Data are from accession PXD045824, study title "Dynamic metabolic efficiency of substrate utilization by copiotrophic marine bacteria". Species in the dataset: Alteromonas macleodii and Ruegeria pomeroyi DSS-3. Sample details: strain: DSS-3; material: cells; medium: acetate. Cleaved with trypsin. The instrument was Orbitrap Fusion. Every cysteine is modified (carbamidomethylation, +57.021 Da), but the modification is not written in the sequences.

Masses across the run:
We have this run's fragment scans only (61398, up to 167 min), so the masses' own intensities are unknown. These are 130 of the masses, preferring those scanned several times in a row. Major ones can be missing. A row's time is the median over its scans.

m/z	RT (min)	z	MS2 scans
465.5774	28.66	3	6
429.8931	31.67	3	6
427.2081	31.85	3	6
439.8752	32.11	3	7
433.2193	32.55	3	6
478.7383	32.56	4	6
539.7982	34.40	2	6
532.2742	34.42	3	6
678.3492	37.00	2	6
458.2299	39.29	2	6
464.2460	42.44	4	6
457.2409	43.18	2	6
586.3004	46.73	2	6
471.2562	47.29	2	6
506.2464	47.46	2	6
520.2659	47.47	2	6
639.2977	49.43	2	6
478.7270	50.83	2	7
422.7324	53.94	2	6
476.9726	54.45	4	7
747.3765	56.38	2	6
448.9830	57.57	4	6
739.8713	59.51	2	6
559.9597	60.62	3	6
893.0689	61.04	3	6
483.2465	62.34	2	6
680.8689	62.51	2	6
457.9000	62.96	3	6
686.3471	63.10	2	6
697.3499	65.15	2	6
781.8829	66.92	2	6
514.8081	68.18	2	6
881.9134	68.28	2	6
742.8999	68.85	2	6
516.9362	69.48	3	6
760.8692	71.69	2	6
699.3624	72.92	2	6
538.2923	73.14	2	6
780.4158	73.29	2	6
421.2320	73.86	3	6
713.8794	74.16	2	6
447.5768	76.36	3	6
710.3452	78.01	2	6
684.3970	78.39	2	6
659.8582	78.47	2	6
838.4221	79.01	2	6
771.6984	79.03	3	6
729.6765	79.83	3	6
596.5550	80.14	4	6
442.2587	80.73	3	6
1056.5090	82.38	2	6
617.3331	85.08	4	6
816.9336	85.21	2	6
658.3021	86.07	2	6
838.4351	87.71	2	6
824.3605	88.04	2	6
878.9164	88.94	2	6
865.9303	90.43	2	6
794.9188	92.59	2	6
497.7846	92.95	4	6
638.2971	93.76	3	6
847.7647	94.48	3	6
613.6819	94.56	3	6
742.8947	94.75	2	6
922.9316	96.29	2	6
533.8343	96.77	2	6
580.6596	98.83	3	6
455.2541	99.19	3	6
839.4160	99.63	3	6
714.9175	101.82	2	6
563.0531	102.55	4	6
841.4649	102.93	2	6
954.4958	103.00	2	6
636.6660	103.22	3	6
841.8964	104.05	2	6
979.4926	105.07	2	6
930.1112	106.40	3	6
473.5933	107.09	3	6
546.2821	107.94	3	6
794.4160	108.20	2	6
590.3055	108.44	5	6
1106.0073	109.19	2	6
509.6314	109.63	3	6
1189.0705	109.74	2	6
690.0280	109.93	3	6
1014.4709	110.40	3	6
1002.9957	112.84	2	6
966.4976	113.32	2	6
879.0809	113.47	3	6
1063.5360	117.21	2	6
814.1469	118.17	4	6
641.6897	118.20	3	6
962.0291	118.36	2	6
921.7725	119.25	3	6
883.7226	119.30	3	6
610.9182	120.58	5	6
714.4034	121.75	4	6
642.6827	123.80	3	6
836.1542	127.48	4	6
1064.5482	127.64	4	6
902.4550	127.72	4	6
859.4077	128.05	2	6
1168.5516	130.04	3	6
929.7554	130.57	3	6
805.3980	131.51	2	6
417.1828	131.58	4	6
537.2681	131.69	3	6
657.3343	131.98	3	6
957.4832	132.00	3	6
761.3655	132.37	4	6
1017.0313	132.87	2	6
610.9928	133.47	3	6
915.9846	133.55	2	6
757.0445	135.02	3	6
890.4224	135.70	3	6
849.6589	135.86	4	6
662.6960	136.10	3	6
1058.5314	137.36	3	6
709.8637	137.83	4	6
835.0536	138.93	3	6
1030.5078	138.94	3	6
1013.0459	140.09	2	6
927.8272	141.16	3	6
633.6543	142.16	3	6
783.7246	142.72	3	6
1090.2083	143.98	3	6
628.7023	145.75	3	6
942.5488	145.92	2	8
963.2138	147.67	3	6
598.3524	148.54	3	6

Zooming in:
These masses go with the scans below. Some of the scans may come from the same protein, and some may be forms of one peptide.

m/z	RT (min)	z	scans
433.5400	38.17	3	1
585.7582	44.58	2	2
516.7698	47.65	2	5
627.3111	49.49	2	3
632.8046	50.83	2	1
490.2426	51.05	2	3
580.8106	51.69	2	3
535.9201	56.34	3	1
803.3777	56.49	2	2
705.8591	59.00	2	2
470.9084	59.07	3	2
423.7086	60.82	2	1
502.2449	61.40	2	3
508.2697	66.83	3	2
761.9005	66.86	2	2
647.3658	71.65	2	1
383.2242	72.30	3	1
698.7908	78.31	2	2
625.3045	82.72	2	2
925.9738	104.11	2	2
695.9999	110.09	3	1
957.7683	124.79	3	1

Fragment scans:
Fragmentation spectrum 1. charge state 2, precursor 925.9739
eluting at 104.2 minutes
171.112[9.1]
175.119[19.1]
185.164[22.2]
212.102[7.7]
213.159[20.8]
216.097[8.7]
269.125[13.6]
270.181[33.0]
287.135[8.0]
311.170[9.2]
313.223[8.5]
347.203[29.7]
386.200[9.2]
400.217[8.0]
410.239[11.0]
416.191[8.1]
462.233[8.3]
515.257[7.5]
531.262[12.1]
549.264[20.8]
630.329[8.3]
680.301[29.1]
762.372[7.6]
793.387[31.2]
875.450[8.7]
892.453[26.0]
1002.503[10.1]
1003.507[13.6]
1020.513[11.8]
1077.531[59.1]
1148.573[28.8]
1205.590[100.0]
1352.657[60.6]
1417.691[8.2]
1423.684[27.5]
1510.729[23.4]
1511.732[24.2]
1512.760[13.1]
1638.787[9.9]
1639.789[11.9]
Peak annotations:
LG internal 171.112
y1 175.119
a2 185.164
b2 213.159
GAS internal 216.097
b3 270.181
GASA internal 287.135
y3 347.203
b5-18 410.239
y4 462.233
y5 549.264
y6 680.301
y7 793.387
y8 892.453
y9-18 1002.503
y9 1020.513
y10 1077.531
y11 1148.573
y12 1205.590
y13 1352.657
y14 1423.684
y15 1510.729
y15 13C 1511.732
y17 1638.787
y17 13C 1639.789
Candidate peptides:
1. VLGASAFGAGQVIMSDTAR, high
From: Metallo-beta-lactamase family protein (SPO0683, Q5LVL7)

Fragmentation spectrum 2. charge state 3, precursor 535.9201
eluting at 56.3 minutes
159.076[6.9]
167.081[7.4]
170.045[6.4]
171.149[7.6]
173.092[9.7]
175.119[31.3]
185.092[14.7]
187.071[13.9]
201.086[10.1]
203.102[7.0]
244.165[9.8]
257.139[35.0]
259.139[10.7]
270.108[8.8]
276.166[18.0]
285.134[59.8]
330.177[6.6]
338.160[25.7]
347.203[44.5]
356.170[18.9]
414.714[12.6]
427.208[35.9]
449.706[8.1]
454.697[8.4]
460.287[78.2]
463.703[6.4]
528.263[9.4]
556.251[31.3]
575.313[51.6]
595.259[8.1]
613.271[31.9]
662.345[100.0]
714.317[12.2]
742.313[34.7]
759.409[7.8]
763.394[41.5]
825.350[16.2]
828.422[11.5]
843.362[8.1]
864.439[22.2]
Peak annotations:
EG-28 internal 159.076
AT internal 173.092
y1 175.119
TT-18 internal 185.092
EG internal 187.071
AE internal 201.086
TT internal 203.102
a2 257.139
y2-17 259.139
y2 276.166
b2 285.134
y3-17 330.177
b3-18 338.160
y3 347.203
b3 356.170
b4 427.208
y4 460.287
b9-18(2+) 463.703
b5 556.251
y5 575.313
b6-18 595.259
b6 613.271
y6 662.345
a7 714.317
b7 742.313
y7 763.394
b8-18 825.350
b8 843.362
y8 864.439
Candidate peptides:
1. HFAAEGETTSDLATR, high
From: Beta-ketoacyl-[acyl-carrier-protein] synthase III (fabH, Q5LQJ5)

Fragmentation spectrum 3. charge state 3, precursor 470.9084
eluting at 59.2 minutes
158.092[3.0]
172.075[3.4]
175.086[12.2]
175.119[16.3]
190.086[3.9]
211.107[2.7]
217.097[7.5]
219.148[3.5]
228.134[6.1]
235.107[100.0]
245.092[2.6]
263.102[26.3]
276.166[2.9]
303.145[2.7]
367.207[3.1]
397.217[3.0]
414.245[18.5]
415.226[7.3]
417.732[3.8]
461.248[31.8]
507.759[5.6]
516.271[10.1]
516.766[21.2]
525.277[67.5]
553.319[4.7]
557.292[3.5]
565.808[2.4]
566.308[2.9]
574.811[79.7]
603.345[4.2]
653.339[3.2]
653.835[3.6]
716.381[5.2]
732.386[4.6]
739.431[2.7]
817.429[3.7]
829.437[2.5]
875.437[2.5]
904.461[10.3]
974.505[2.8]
Peak annotations:
y1-17 158.092
y1 175.119
VQ internal 228.134
a2 235.107
b2-18 245.092
b2 263.102
y6(2+) 367.207
y4-17 397.217
y4 414.245
y7(2+) 417.732
y8(2+) 461.248
y9-18(2+) 516.271
y9-17(2+) 516.766
y9(2+) 525.277
y5-17 553.319
y10-18(2+) 565.808
y10-18(2+) 13C 566.308
y10(2+) 574.811
y6-17 716.381
y7-17 817.429
y8-17 904.461
Candidate peptides:
1. DFVQSTYRPAAR, high
From: Metallo-beta-lactamase family protein (SPO0683, Q5LVL7)

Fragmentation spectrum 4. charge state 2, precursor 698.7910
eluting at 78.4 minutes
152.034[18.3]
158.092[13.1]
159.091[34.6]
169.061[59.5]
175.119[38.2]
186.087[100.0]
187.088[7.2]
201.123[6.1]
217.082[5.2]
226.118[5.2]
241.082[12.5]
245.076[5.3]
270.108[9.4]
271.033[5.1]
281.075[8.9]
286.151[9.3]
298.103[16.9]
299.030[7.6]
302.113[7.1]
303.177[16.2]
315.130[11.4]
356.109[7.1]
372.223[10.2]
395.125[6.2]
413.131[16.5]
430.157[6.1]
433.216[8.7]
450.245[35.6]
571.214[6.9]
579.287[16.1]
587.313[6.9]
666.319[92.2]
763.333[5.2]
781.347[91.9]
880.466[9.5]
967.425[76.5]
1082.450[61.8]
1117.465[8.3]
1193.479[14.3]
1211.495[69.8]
Peak annotations:
a2 158.092
imm W 159.091
b2-17 169.061
y1 175.119
b2 186.087
b2 13C 187.088
SE internal 217.082
ED internal 245.076
y2-17 286.151
b3-17 298.103
DW internal 302.113
y2 303.177
b3 315.130
b4-17 413.131
b4 430.157
y3-17 433.216
y3 450.245
y4 579.287
y5 666.319
y6-18 763.333
y6 781.347
y7 967.425
y8 1082.450
y9-18 1193.479
y9 1211.495
Candidate peptides:
1. GQEDWDSEFQR, high
From: Metallo-beta-lactamase family protein (SPO0683, Q5LVL7)

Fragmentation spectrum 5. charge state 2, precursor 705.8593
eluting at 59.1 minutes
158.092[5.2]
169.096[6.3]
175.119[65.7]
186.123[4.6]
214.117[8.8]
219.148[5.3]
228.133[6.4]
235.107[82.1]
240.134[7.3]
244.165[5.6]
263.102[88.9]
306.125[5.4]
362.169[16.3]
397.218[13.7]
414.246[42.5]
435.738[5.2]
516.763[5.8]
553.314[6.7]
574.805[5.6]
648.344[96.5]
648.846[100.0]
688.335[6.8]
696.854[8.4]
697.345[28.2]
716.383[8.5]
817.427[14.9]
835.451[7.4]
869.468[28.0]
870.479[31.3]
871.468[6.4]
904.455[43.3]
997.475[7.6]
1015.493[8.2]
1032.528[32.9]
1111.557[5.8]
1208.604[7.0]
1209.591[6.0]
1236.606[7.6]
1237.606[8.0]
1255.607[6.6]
The same neutral mass as scan 3, at another charge and at about the same time. Recurring here: scan 3's b2, y1, y4 and y10(2+).
Peak annotations:
y1-17 158.092
PA internal 169.096
y1 175.119
VQ internal 228.133
a2 235.107
PAA internal 240.134
b2 263.102
b3 362.169
y4-17 397.218
y4 414.246
y9-17(2+) 516.763
y5-17 553.314
y10(2+) 574.805
y11(2+) 648.344
y11(2+) 13C 648.846
parent-18(2+) 696.854
parent-17(2+) 697.345
y6-17 716.383
y7-17 817.427
y8-17 904.455
b8 997.475
y9-17 1032.528
a11 1208.604
b11 1236.606
b11 13C 1237.606
Candidate peptides:
1. DFVQSTYRPAAR, fairly high
From: Metallo-beta-lactamase family protein (SPO0683, Q5LVL7)

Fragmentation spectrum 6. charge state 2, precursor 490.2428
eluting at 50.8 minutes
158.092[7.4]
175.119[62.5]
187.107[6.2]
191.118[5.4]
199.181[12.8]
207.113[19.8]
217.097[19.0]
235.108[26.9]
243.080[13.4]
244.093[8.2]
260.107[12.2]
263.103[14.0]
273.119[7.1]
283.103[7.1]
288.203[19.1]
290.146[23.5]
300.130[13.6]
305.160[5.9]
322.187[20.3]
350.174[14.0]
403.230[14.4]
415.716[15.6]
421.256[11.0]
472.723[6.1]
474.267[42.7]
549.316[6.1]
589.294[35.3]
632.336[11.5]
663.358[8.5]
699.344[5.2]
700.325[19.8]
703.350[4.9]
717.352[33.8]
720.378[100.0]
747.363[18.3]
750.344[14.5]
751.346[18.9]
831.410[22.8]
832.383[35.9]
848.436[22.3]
Peak annotations:
y1-17 158.092
y1 175.119
b2-17 243.080
b2 260.107
QGN internal 300.130
y2-17 305.160
y2 322.187
y3 421.256
y4 549.316
y5 663.358
y6-17 703.350
y6 720.378
y7-17 831.410
y7 848.436
Candidate peptides:
1. MQGNQVFR, high
From: Beta-ketoacyl-[acyl-carrier-protein] synthase III (fabH, Q5LQJ5)
Another precursor seems to contribute: FDQDAIDR, 2+, precursor 490.23. Ions: b2 263.103, y2 290.146, y3 403.230, y4 474.267, y5 589.294, y6 717.352, y7 832.383

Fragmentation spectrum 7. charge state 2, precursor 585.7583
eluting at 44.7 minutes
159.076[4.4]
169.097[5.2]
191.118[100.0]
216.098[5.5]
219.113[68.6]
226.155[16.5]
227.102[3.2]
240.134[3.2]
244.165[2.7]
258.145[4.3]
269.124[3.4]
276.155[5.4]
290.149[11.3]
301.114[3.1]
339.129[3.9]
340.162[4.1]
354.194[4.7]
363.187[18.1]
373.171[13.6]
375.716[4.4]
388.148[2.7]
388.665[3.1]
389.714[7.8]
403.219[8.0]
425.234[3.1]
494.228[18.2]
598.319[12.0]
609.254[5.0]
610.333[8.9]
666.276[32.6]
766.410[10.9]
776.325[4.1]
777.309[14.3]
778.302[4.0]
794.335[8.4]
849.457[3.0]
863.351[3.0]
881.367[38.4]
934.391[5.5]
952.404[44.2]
Peak annotations:
AS internal 159.076
a2 191.118
SQ internal 216.098
b2 219.113
y2-18 258.145
y2 276.155
b3 290.149
QGD internal 301.114
y3 363.187
SQGD internal 388.148
y7-18(2+) 388.665
y4 494.228
y5 609.254
y6 666.276
y7-18 776.325
y7-17 777.309
y7 794.335
y8-18 863.351
y8 881.367
y9-18 934.391
y9 952.404
Candidate peptides:
1. AFASQGDMSEK, high
From: Metallo-beta-lactamase family protein (SPO0683, Q5LVL7)

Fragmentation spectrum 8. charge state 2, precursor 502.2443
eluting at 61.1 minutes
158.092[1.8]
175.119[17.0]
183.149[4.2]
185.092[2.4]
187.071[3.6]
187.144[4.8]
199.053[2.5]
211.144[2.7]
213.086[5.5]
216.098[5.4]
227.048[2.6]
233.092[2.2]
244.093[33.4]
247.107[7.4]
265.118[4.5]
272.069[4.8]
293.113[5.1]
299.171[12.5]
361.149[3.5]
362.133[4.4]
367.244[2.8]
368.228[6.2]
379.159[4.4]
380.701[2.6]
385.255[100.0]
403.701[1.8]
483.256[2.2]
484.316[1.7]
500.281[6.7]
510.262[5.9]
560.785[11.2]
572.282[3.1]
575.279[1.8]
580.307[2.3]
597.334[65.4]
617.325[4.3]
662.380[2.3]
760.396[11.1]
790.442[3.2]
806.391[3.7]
Peak annotations:
y1-17 158.092
y1 175.119
PI-28 internal 183.149
PD-28 internal 185.092
GE internal 187.071
PI internal 211.144
PD internal 213.086
a3 216.098
b3 244.093
EY-28 internal 265.118
EY internal 293.113
y5(2+) 299.171
y3-18 367.244
y3-17 368.228
y6(2+) 380.701
y3 385.255
y4-17 483.256
y4 500.281
y5-17 580.307
y5 597.334
y6 760.396
Candidate peptides:
1. GGEYPDPIR, high
From: Pyridoxine 5'-phosphate synthase (pdxJ, Q3V7J3)

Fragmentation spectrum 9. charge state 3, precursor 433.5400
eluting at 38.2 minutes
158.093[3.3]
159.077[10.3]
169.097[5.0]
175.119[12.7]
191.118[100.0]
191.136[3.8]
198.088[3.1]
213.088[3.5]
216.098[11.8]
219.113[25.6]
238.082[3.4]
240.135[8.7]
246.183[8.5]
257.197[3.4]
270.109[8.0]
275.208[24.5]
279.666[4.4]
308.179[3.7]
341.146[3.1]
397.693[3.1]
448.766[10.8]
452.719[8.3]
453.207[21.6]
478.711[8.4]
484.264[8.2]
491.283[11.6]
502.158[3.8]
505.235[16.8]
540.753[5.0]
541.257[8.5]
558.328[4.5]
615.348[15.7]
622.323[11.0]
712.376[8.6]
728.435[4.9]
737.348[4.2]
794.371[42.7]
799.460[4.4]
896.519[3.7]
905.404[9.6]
Compared with scan 7, this peptide measures about 128.10 Da heavier. The peaks in common include scan 7's b2. Shifted by that mass: scan 7's y3 to 491.283 (y4 here), y4 to 622.323 (y5 here), y5 to 737.348 (y6 here), y6 to 794.371 (y7 here).
Peak annotations:
AS internal 159.077
a2 191.118
SQ-18 internal 198.088
SQ internal 216.098
b2 219.113
y2-18 257.197
y2 275.208
y7(2+) 397.693
y8-18(2+) 452.719
y8-17(2+) 453.207
y4 491.283
b5 505.235
y10(2+) 540.753
y5 622.323
y6 737.348
y7 794.371
y8-17 905.404
Candidate peptides:
1. AFASQGDMSEKK, high
From: Metallo-beta-lactamase family protein (SPO0683, Q5LVL7)

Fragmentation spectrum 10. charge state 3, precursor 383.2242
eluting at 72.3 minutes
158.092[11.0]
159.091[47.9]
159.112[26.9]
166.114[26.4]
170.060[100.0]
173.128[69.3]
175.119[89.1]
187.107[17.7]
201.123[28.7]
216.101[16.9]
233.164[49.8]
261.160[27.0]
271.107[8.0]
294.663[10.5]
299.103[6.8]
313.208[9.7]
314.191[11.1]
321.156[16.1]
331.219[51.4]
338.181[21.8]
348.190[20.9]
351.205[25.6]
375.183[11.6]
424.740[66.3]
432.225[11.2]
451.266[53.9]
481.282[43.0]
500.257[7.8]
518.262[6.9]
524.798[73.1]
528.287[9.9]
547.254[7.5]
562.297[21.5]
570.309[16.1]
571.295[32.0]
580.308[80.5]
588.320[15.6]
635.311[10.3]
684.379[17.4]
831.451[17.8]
Peak annotations:
y1-17 158.092
a2 159.112
y2(2+) 166.114
SI-28 internal 173.128
y1 175.119
b2 187.107
SI internal 201.123
IF-28 internal 233.164
IF internal 261.160
y5(2+) 294.663
y2-18 313.208
y2-17 314.191
y2 331.219
SIF internal 348.190
y6(2+) 351.205
y7(2+) 424.740
y8(2+) 481.282
y4-17 500.257
y9(2+) 524.798
y5-18 570.309
y5-17 571.295
y5 588.320
y6-17 684.379
y7-17 831.451
Candidate peptides:
1. VSIFIAADRR, high
From: Pyridoxine 5'-phosphate synthase (pdxJ, Q3V7J3)

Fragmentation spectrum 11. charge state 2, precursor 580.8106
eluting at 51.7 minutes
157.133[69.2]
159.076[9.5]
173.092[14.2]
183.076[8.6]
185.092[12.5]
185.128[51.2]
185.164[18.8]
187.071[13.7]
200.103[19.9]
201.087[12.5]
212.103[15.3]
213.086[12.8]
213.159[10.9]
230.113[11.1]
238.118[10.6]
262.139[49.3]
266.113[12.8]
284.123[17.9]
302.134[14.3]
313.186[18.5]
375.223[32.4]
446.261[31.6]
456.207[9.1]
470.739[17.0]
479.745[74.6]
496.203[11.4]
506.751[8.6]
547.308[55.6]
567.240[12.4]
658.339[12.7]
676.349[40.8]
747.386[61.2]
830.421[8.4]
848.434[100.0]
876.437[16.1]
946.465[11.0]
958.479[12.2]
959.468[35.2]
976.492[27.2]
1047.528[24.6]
Peak annotations:
a2 157.133
TA internal 173.092
AE-18 internal 183.076
b2 185.128
AQ internal 200.103
AE internal 201.087
QT-18 internal 212.103
QT internal 230.113
y2 262.139
TAE-18 internal 284.123
TAE internal 302.134
b3 313.186
y3 375.223
y4 446.261
y9-18(2+) 479.745
y5 547.308
y6-18 658.339
y6 676.349
y7 747.386
y8-18 830.421
y8 848.434
y9-18 958.479
y9-17 959.468
y9 976.492
y10 1047.528
Candidate peptides:
1. LAQTAETALDK, high
From: Beta-ketoacyl-[acyl-carrier-protein] synthase III (fabH, Q5LQJ5)

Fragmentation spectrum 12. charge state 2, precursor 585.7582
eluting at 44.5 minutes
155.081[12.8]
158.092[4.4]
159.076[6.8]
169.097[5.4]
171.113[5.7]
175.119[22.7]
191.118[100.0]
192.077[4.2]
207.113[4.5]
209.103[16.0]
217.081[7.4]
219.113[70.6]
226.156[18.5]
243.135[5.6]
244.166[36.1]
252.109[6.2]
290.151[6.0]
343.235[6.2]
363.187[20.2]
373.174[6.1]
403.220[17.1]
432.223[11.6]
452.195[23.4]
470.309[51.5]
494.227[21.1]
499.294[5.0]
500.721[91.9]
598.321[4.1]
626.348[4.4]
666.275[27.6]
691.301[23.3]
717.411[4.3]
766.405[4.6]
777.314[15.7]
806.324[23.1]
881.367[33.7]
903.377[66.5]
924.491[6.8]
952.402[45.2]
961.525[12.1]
The same precursor as scan 7 and at about the same time. Shared peaks include scan 7's b2, b3, y3, y4, y6, y8 and y9.
Peak annotations:
a2 191.118
b2 219.113
b3 290.151
y3 363.187
y4 494.227
y6 666.275
y7-17 777.314
y8 881.367
y9 952.402
Candidate peptides:
1. AFASQGDMSEK, high
From: Metallo-beta-lactamase family protein (SPO0683, Q5LVL7)
Another precursor seems to contribute: LGPPDGSDEGAR, 2+, precursor 585.77. Ions: b2 171.113, y1 175.119, y4 432.223, y7 691.301, y8 806.324, y9 903.377

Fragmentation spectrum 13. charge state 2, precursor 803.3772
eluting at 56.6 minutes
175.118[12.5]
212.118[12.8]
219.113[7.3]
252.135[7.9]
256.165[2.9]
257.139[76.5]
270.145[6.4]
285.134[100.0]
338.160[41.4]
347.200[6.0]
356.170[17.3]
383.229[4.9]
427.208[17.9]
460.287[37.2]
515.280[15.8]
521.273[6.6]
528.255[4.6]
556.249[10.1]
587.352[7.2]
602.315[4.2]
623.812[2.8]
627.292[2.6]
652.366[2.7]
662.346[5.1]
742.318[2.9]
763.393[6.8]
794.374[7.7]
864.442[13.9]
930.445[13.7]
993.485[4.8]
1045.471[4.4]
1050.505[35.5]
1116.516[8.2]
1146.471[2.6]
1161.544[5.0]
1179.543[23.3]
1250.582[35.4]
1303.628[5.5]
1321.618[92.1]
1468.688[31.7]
The same neutral mass as scan 2, at another charge and at about the same time. Recurring here: that scan's b5, b7, y1, y3, y4, y6, y7 and y8.
Peak annotations:
y1 175.118
FA internal 219.113
a2 257.139
b2 285.134
b3-18 338.160
y3 347.200
b3 356.170
b4 427.208
y4 460.287
a5 528.255
b5 556.249
y6 662.346
b7 742.318
y7 763.393
parent-18(2+) 794.374
y8 864.442
y9 993.485
y10 1050.505
b11 1146.471
y11-18 1161.544
y11 1179.543
y12 1250.582
y13 1321.618
y14 1468.688
Candidate peptides:
1. HFAAEGETTSDLATR, high
From: Beta-ketoacyl-[acyl-carrier-protein] synthase III (fabH, Q5LQJ5)

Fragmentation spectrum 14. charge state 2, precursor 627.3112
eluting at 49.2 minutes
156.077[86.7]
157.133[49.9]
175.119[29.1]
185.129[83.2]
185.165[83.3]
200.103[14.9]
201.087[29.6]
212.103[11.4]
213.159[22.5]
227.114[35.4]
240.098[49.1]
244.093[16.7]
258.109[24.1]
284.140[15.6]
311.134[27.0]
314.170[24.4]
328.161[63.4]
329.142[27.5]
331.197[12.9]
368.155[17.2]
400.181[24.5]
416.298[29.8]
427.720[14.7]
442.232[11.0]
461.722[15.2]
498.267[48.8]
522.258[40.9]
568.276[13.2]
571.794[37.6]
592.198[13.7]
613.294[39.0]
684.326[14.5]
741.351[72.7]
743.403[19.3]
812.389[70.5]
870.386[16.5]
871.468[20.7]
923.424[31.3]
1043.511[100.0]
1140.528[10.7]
Peak annotations:
y1 156.077
a2 157.133
b2 185.129
QA internal 200.103
AE internal 201.087
y2 227.114
EQ-18 internal 240.098
GAD internal 244.093
EQ internal 258.109
b3 314.170
y3 328.161
AEQA internal 400.181
b4 442.232
y10-18(2+) 461.722
y5 498.267
y6 613.294
y7 684.326
y8 741.351
y9 812.389
y10-17 923.424
y12 1140.528
Candidate peptides:
1. IAEQAGADGITAH, low
2. LAEQAGADGITAH, low
These differ only by I and L, which have the same mass.
From: Pyridoxine 5'-phosphate synthase (pdxJ, Q3V7J3)

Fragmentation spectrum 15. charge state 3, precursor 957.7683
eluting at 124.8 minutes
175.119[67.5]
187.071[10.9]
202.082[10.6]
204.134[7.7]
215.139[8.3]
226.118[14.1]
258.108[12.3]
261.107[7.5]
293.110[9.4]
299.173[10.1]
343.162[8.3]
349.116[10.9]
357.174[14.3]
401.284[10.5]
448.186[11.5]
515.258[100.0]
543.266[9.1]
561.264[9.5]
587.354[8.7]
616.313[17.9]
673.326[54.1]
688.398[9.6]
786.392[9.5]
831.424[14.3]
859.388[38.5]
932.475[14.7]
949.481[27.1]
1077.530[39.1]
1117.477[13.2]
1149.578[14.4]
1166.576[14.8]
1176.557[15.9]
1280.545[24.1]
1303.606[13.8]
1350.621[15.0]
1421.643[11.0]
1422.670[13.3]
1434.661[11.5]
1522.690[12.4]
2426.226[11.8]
Peak annotations:
y1 175.119
EG internal 187.071
PQ internal 226.118
b3 349.116
b4 448.186
y4 515.258
b5-18 543.266
b5 561.264
y5 616.313
y6 673.326
y8 859.388
y10 1117.477
y11 1280.545
y13 1522.690
Candidate peptides:
1. STCVLFGDGAGALVLEYEEGEGTPQDR with an M+1 precursor, fairly high
From: Beta-ketoacyl-[acyl-carrier-protein] synthase III (fabH, Q5LQJ5)

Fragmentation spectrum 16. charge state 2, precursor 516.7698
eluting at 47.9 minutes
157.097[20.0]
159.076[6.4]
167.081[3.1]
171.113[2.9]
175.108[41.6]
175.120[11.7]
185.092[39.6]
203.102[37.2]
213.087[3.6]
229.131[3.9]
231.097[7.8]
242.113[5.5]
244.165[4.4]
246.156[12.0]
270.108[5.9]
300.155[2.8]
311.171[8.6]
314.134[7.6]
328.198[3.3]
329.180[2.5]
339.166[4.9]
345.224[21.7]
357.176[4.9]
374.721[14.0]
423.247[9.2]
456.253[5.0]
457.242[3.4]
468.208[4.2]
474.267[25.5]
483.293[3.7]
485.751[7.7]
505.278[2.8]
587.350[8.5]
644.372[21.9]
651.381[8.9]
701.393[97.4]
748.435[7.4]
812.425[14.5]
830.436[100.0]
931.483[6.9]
Peak annotations:
GL internal 171.113
a2 175.108
y1 175.120
b2-18 185.092
b2 203.102
TE-18 internal 213.087
y2-17 229.131
TE internal 231.097
y2 246.156
GLE internal 300.155
b3-18 314.134
y3-17 328.198
y3 345.224
EGGL internal 357.176
y4-18 456.253
y4-17 457.242
y4 474.267
y5 587.350
y6 644.372
y7 701.393
y8-18 812.425
y8 830.436
y9 931.483
Candidate peptides:
1. TTEGGLEVAR, high
From: Pyridoxine 5'-phosphate synthase (pdxJ, Q3V7J3)

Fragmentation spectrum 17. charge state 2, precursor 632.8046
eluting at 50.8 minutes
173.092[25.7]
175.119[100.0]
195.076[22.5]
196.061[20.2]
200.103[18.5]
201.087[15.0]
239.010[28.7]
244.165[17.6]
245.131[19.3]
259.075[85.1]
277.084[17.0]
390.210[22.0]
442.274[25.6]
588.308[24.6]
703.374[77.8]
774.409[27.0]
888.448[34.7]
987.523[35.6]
Peak annotations:
y1 175.119
b2-18 259.075
b2 277.084
y3 390.210
y6 703.374
y7 774.409
y8 888.448
y9 987.523
Candidate peptides:
1. EM[Oxidation]VNAAIENTR with an M+1 precursor, high
From: Metallo-beta-lactamase family protein (SPO0683, Q5LVL7)

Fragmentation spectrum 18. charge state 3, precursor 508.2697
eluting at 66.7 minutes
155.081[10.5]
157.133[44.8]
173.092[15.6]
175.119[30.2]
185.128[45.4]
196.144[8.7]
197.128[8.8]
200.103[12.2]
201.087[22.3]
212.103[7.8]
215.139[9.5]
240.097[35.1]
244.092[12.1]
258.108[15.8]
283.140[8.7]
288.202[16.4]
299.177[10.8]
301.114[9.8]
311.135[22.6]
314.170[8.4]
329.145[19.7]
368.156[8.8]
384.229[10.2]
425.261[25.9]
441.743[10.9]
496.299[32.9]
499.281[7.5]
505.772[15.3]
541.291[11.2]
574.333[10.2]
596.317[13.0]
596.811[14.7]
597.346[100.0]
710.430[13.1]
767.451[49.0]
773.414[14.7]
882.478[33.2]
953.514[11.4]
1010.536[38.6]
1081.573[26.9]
Peak annotations:
TA-18 internal 155.081
a2 157.133
TA internal 173.092
y1 175.119
b2 185.128
IT-18 internal 197.128
QA internal 200.103
AE internal 201.087
IT internal 215.139
EQ-18 internal 240.097
GAD internal 244.092
EQ internal 258.108
y2 288.202
y5(2+) 299.177
GADG internal 301.114
AEQ-18 internal 311.135
b3 314.170
AEQ internal 329.145
y7(2+) 384.229
y3 425.261
y8(2+) 441.743
y4 496.299
y10(2+) 505.772
y11(2+) 541.291
y12-18(2+) 596.317
y12-17(2+) 596.811
y5 597.346
y6 710.430
y7 767.451
y8 882.478
y9 953.514
y10 1010.536
y11 1081.573
Candidate peptides:
1. IAEQAGADGITAHLR, medium
2. LAEQAGADGITAHLR, very low
These differ only by I and L, which have the same mass.
From: Pyridoxine 5'-phosphate synthase (pdxJ, Q3V7J3)

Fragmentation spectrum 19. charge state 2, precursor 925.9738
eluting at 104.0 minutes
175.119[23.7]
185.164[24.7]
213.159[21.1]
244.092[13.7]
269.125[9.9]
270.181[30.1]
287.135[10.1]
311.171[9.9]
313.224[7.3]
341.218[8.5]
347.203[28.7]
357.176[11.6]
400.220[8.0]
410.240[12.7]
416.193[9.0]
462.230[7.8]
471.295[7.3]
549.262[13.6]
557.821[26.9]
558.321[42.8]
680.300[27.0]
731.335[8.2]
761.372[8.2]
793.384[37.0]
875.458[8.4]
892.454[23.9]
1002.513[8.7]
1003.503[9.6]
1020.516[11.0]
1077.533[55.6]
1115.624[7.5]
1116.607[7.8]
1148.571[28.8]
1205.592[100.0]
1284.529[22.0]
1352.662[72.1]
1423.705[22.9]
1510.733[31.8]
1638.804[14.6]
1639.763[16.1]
Same precursor as scan 1 and at about the same time. The peaks in common include scan 1's y8, y9, y10, y11, y12, y13, y14 and y15.
Peak annotations:
y1 175.119
a2 185.164
b2 213.159
b3 270.181
GASA internal 287.135
a4 313.224
b4 341.218
y3 347.203
b5-18 410.240
y4 462.230
y5 549.262
y6 680.300
y7 793.384
y8 892.454
y9 1020.516
y10 1077.533
y11 1148.571
y12 1205.592
y13 1352.662
y14 1423.705
y15 1510.733
Candidate peptides:
1. VLGASAFGAGQVIMSDTAR, high
From: Metallo-beta-lactamase family protein (SPO0683, Q5LVL7)

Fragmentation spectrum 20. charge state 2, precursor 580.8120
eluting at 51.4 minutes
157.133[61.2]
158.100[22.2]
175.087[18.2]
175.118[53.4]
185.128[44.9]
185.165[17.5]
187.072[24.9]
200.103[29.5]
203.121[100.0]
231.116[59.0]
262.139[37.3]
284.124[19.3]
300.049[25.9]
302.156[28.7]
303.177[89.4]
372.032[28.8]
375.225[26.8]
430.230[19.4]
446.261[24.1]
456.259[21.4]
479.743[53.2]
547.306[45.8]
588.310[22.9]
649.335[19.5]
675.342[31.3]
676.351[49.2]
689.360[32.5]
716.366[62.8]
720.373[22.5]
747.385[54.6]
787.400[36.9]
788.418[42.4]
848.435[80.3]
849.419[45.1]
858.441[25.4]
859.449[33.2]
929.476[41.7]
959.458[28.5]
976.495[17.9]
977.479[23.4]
Same precursor as scan 11 and at about the same time. Recurring here: that scan's y2, y3, y4, y5, y6, y7, y8 and y9.
Peak annotations:
a2 157.133
b2 185.128
y2 262.139
y3 375.225
y4 446.261
y9-18(2+) 479.743
y5 547.306
y6 676.351
y7 747.385
y8 848.435
y9-17 959.458
y9 976.495
Candidate peptides:
1. LAQTAETALDK, high
From: Beta-ketoacyl-[acyl-carrier-protein] synthase III (fabH, Q5LQJ5)

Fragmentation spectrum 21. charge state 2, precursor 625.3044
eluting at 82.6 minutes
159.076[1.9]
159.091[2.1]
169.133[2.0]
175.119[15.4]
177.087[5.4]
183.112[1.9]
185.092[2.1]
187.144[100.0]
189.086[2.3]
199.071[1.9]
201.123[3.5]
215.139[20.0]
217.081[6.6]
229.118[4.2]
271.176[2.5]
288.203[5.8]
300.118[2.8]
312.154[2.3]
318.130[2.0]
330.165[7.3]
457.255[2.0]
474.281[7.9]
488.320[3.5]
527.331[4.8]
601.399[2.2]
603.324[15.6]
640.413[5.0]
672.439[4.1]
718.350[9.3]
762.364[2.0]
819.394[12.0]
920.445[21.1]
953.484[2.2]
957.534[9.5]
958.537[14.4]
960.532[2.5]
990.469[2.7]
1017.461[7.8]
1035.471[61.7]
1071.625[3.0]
Peak annotations:
imm W 159.091
y1 175.119
a2 187.144
DT-28 internal 189.086
DT-18 internal 199.071
LD-28 internal 201.123
b2 215.139
DT internal 217.081
LD internal 229.118
y2-17 271.176
y2 288.203
DTT-18 internal 300.118
b3-18 312.154
DTT internal 318.130
b3 330.165
y3-17 457.255
y3 474.281
y4 603.324
y5 718.350
y6 819.394
y7 920.445
y8-18 1017.461
y8 1035.471
Candidate peptides:
1. TLDTTDEWIR, high
From: Beta-ketoacyl-[acyl-carrier-protein] synthase III (fabH, Q5LQJ5)

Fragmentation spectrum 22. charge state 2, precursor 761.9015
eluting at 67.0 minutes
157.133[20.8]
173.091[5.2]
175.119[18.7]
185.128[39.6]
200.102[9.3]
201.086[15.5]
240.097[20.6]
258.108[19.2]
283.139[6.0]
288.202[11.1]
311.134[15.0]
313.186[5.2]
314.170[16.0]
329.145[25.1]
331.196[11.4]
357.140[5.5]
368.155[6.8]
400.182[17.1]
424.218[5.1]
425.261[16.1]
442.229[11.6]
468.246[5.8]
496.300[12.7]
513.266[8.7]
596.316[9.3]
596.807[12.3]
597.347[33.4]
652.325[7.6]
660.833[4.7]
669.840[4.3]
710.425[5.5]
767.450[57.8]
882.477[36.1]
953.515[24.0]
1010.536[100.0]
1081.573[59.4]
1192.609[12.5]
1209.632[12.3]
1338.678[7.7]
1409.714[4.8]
Peak annotations:
a2 157.133
TA internal 173.091
y1 175.119
b2 185.128
QA internal 200.102
AE internal 201.086
EQ-18 internal 240.097
EQ internal 258.108
y2 288.202
AEQ-18 internal 311.134
b3 314.170
AEQ internal 329.145
AEQA internal 400.182
b4-18 424.218
y3 425.261
b4 442.229
y4 496.300
b5 513.266
y12-18(2+) 596.316
y12-17(2+) 596.807
y5 597.347
y13-18(2+) 660.833
y13(2+) 669.840
y6 710.425
y7 767.450
y8 882.477
y9 953.515
y10 1010.536
y11 1081.573
y12-17 1192.609
y12 1209.632
y13 1338.678
y14 1409.714
Candidate peptides:
1. IAEQAGADGITAHLR, medium
2. LAEQAGADGITAHLR, very low
These differ only by I and L, which have the same mass.
From: Pyridoxine 5'-phosphate synthase (pdxJ, Q3V7J3)

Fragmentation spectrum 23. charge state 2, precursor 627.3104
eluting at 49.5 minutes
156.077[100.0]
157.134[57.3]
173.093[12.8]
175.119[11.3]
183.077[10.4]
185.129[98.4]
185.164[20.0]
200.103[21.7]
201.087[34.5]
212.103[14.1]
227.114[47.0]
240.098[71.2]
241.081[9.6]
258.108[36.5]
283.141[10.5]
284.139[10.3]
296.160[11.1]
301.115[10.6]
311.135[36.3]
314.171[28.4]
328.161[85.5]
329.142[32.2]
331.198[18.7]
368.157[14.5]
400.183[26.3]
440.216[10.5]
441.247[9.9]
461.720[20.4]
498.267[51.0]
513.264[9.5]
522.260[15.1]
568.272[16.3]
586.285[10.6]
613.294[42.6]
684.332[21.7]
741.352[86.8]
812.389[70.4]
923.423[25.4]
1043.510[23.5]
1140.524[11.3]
Peak annotations:
y1 156.077
a2 157.134
TA internal 173.093
AE-18 internal 183.077
b2 185.129
QA internal 200.103
AE internal 201.087
y2 227.114
EQ-18 internal 240.098
EQ internal 258.108
b3-18 296.160
GADG internal 301.115
b3 314.171
y3 328.161
AEQA internal 400.183
y4 441.247
y10-18(2+) 461.720
y5 498.267
b5 513.264
y6 613.294
y7 684.332
y8 741.352
y9 812.389
y10-17 923.423
y12 1140.524
Candidate peptides:
1. IAEQAGADGITAH, low
2. LAEQAGADGITAH, low
These differ only by I and L, which have the same mass.
From: Pyridoxine 5'-phosphate synthase (pdxJ, Q3V7J3)

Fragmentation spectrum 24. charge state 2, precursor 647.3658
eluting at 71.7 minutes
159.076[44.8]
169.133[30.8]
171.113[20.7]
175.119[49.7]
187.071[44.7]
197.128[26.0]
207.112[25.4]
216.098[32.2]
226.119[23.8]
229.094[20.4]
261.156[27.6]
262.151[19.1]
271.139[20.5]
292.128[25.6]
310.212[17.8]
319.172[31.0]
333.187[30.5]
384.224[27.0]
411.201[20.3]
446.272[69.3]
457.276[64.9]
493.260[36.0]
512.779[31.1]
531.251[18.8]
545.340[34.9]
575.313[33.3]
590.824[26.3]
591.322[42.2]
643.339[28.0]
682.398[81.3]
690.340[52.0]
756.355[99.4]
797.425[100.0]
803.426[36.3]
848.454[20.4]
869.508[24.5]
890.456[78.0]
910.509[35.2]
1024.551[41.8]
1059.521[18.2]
Peak annotations:
b2 171.113
y1 175.119
GVN internal 271.139
y6-17(2+) 333.187
b4 384.224
y4 446.272
y9(2+) 512.779
y5 545.340
y11(2+) 590.824
y6 682.398
y7 797.425
b8 848.454
y8 910.509
y9 1024.551
Candidate peptides:
1. LGVNIDHVATVR, high
From: Pyridoxine 5'-phosphate synthase (pdxJ, Q3V7J3)
Another precursor seems to contribute: DASQSLDEIASR, 2+, precursor 646.31. Ions: b2 187.071, y2 262.151, y5 575.313, y6 690.340, y7 803.426, y8 890.456

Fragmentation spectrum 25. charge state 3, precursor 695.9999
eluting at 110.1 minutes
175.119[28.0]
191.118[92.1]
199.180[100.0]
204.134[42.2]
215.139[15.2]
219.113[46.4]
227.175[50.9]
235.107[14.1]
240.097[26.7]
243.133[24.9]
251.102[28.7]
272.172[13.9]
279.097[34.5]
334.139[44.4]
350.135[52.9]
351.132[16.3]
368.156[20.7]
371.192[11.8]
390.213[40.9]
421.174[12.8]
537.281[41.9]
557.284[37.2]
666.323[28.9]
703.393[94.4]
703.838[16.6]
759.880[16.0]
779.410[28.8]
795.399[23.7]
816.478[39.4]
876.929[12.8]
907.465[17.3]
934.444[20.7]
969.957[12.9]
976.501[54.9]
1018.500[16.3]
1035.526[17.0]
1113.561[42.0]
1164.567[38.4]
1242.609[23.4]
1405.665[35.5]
Peak annotations:
y1 175.119
a2 191.118
b2 219.113
YA internal 235.107
DY-28 internal 251.102
DY internal 279.097
b3 334.139
ADY internal 350.135
ADYA internal 421.174
y9(2+) 557.284
y6 703.393
y12(2+) 759.880
y13(2+) 795.399
y7 816.478
y14(2+) 876.929
y15(2+) 934.444
y16(2+) 969.957
y8 976.501
y9 1113.561
y10 1242.609
y11 1405.665
Candidate peptides:
1. FADYAIYEHCLPFNVAR, high
From: Metallo-beta-lactamase family protein (SPO0683, Q5LVL7)
Another precursor seems to contribute: LLEQQLEFWGK, 2+, precursor 695.87. Ions: y2 204.134, b2 227.175, y3 390.213, y4 537.281, y5 666.323, y6 779.410, y7 907.465, y8 1035.526, y9 1164.567

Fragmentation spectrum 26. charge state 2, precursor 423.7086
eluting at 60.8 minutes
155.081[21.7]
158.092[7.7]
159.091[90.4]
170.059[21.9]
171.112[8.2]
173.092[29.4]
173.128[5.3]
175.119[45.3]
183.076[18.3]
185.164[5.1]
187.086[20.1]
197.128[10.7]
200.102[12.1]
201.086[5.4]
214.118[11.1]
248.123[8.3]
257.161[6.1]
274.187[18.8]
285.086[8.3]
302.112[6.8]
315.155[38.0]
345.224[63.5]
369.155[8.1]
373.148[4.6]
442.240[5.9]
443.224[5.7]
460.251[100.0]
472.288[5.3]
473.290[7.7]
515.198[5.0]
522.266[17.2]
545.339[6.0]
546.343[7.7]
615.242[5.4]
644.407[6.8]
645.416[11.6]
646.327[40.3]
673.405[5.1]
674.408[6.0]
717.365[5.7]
Peak annotations:
y1-17 158.092
imm W 159.091
AV internal 171.112
a2 173.092
y1 175.119
b2-18 183.076
b2 201.086
y2-17 257.161
y2 274.187
WD internal 302.112
y5-17(2+) 315.155
y3 345.224
b3-18 369.155
AWD internal 373.148
y4-18 442.240
y4-17 443.224
y4 460.251
y5 646.327
y6 717.365
Candidate peptides:
1. EAWDAVR, high
From: Metallo-beta-lactamase family protein (SPO0683, Q5LVL7)

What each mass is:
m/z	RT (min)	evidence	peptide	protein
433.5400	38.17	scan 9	AFASQGDMSEKK	Metallo-beta-lactamase family protein (Q5LVL7)
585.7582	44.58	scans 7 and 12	AFASQGDMSEK	Metallo-beta-lactamase family protein (Q5LVL7)
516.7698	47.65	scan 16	TTEGGLEVAR	pdxJ
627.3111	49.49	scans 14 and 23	IAEQAGADGITAH (I or L uncertain)	pdxJ
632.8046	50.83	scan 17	EM[Oxidation]VNAAIENTR with an M+1 precursor	Metallo-beta-lactamase family protein (Q5LVL7)
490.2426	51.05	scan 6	MQGNQVFR	fabH
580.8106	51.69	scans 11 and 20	LAQTAETALDK	fabH
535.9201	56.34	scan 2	HFAAEGETTSDLATR	fabH
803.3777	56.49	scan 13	HFAAEGETTSDLATR	fabH
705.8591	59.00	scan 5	DFVQSTYRPAAR	Metallo-beta-lactamase family protein (Q5LVL7)
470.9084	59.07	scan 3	DFVQSTYRPAAR	Metallo-beta-lactamase family protein (Q5LVL7)
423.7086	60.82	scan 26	EAWDAVR	Metallo-beta-lactamase family protein (Q5LVL7)
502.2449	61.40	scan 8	GGEYPDPIR	pdxJ
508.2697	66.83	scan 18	IAEQAGADGITAHLR (I or L uncertain)	pdxJ
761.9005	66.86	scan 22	IAEQAGADGITAHLR (I or L uncertain)	pdxJ
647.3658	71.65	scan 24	LGVNIDHVATVR	pdxJ
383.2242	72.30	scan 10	VSIFIAADRR	pdxJ
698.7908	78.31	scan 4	GQEDWDSEFQR	Metallo-beta-lactamase family protein (Q5LVL7)
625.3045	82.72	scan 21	TLDTTDEWIR	fabH
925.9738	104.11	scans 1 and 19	VLGASAFGAGQVIMSDTAR	Metallo-beta-lactamase family protein (Q5LVL7)
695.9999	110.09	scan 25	FADYAIYEHCLPFNVAR	Metallo-beta-lactamase family protein (Q5LVL7)
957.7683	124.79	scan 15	STCVLFGDGAGALVLEYEEGEGTPQDR with an M+1 precursor	fabH

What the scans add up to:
- Scans 1, 3, 4, 5, 7, 9, 12, 17, 19, 25 and 26: 8 peptides of Metallo-beta-lactamase family protein (SPO0683, Q5LVL7). These scans cover residues 4-15, 85-103, 110-120, 227-249, 259-265 and 272-288 of its 316 residues.
- Scans 2, 6, 11, 13, 15, 20 and 21: 5 peptides of Beta-ketoacyl-[acyl-carrier-protein] synthase III (fabH, Q5LQJ5). These scans cover residues 27-36, 45-59, 154-180, 213-220 and 226-236 of its 323 residues.
- Scans 8, 10, 14, 16, 18, 22, 23 and 24: 6 peptides of Pyridoxine 5'-phosphate synthase (pdxJ, Q3V7J3). These scans cover residues 8-19, 23-31, 35-49, 104-113 and 132-141 of its 248 residues.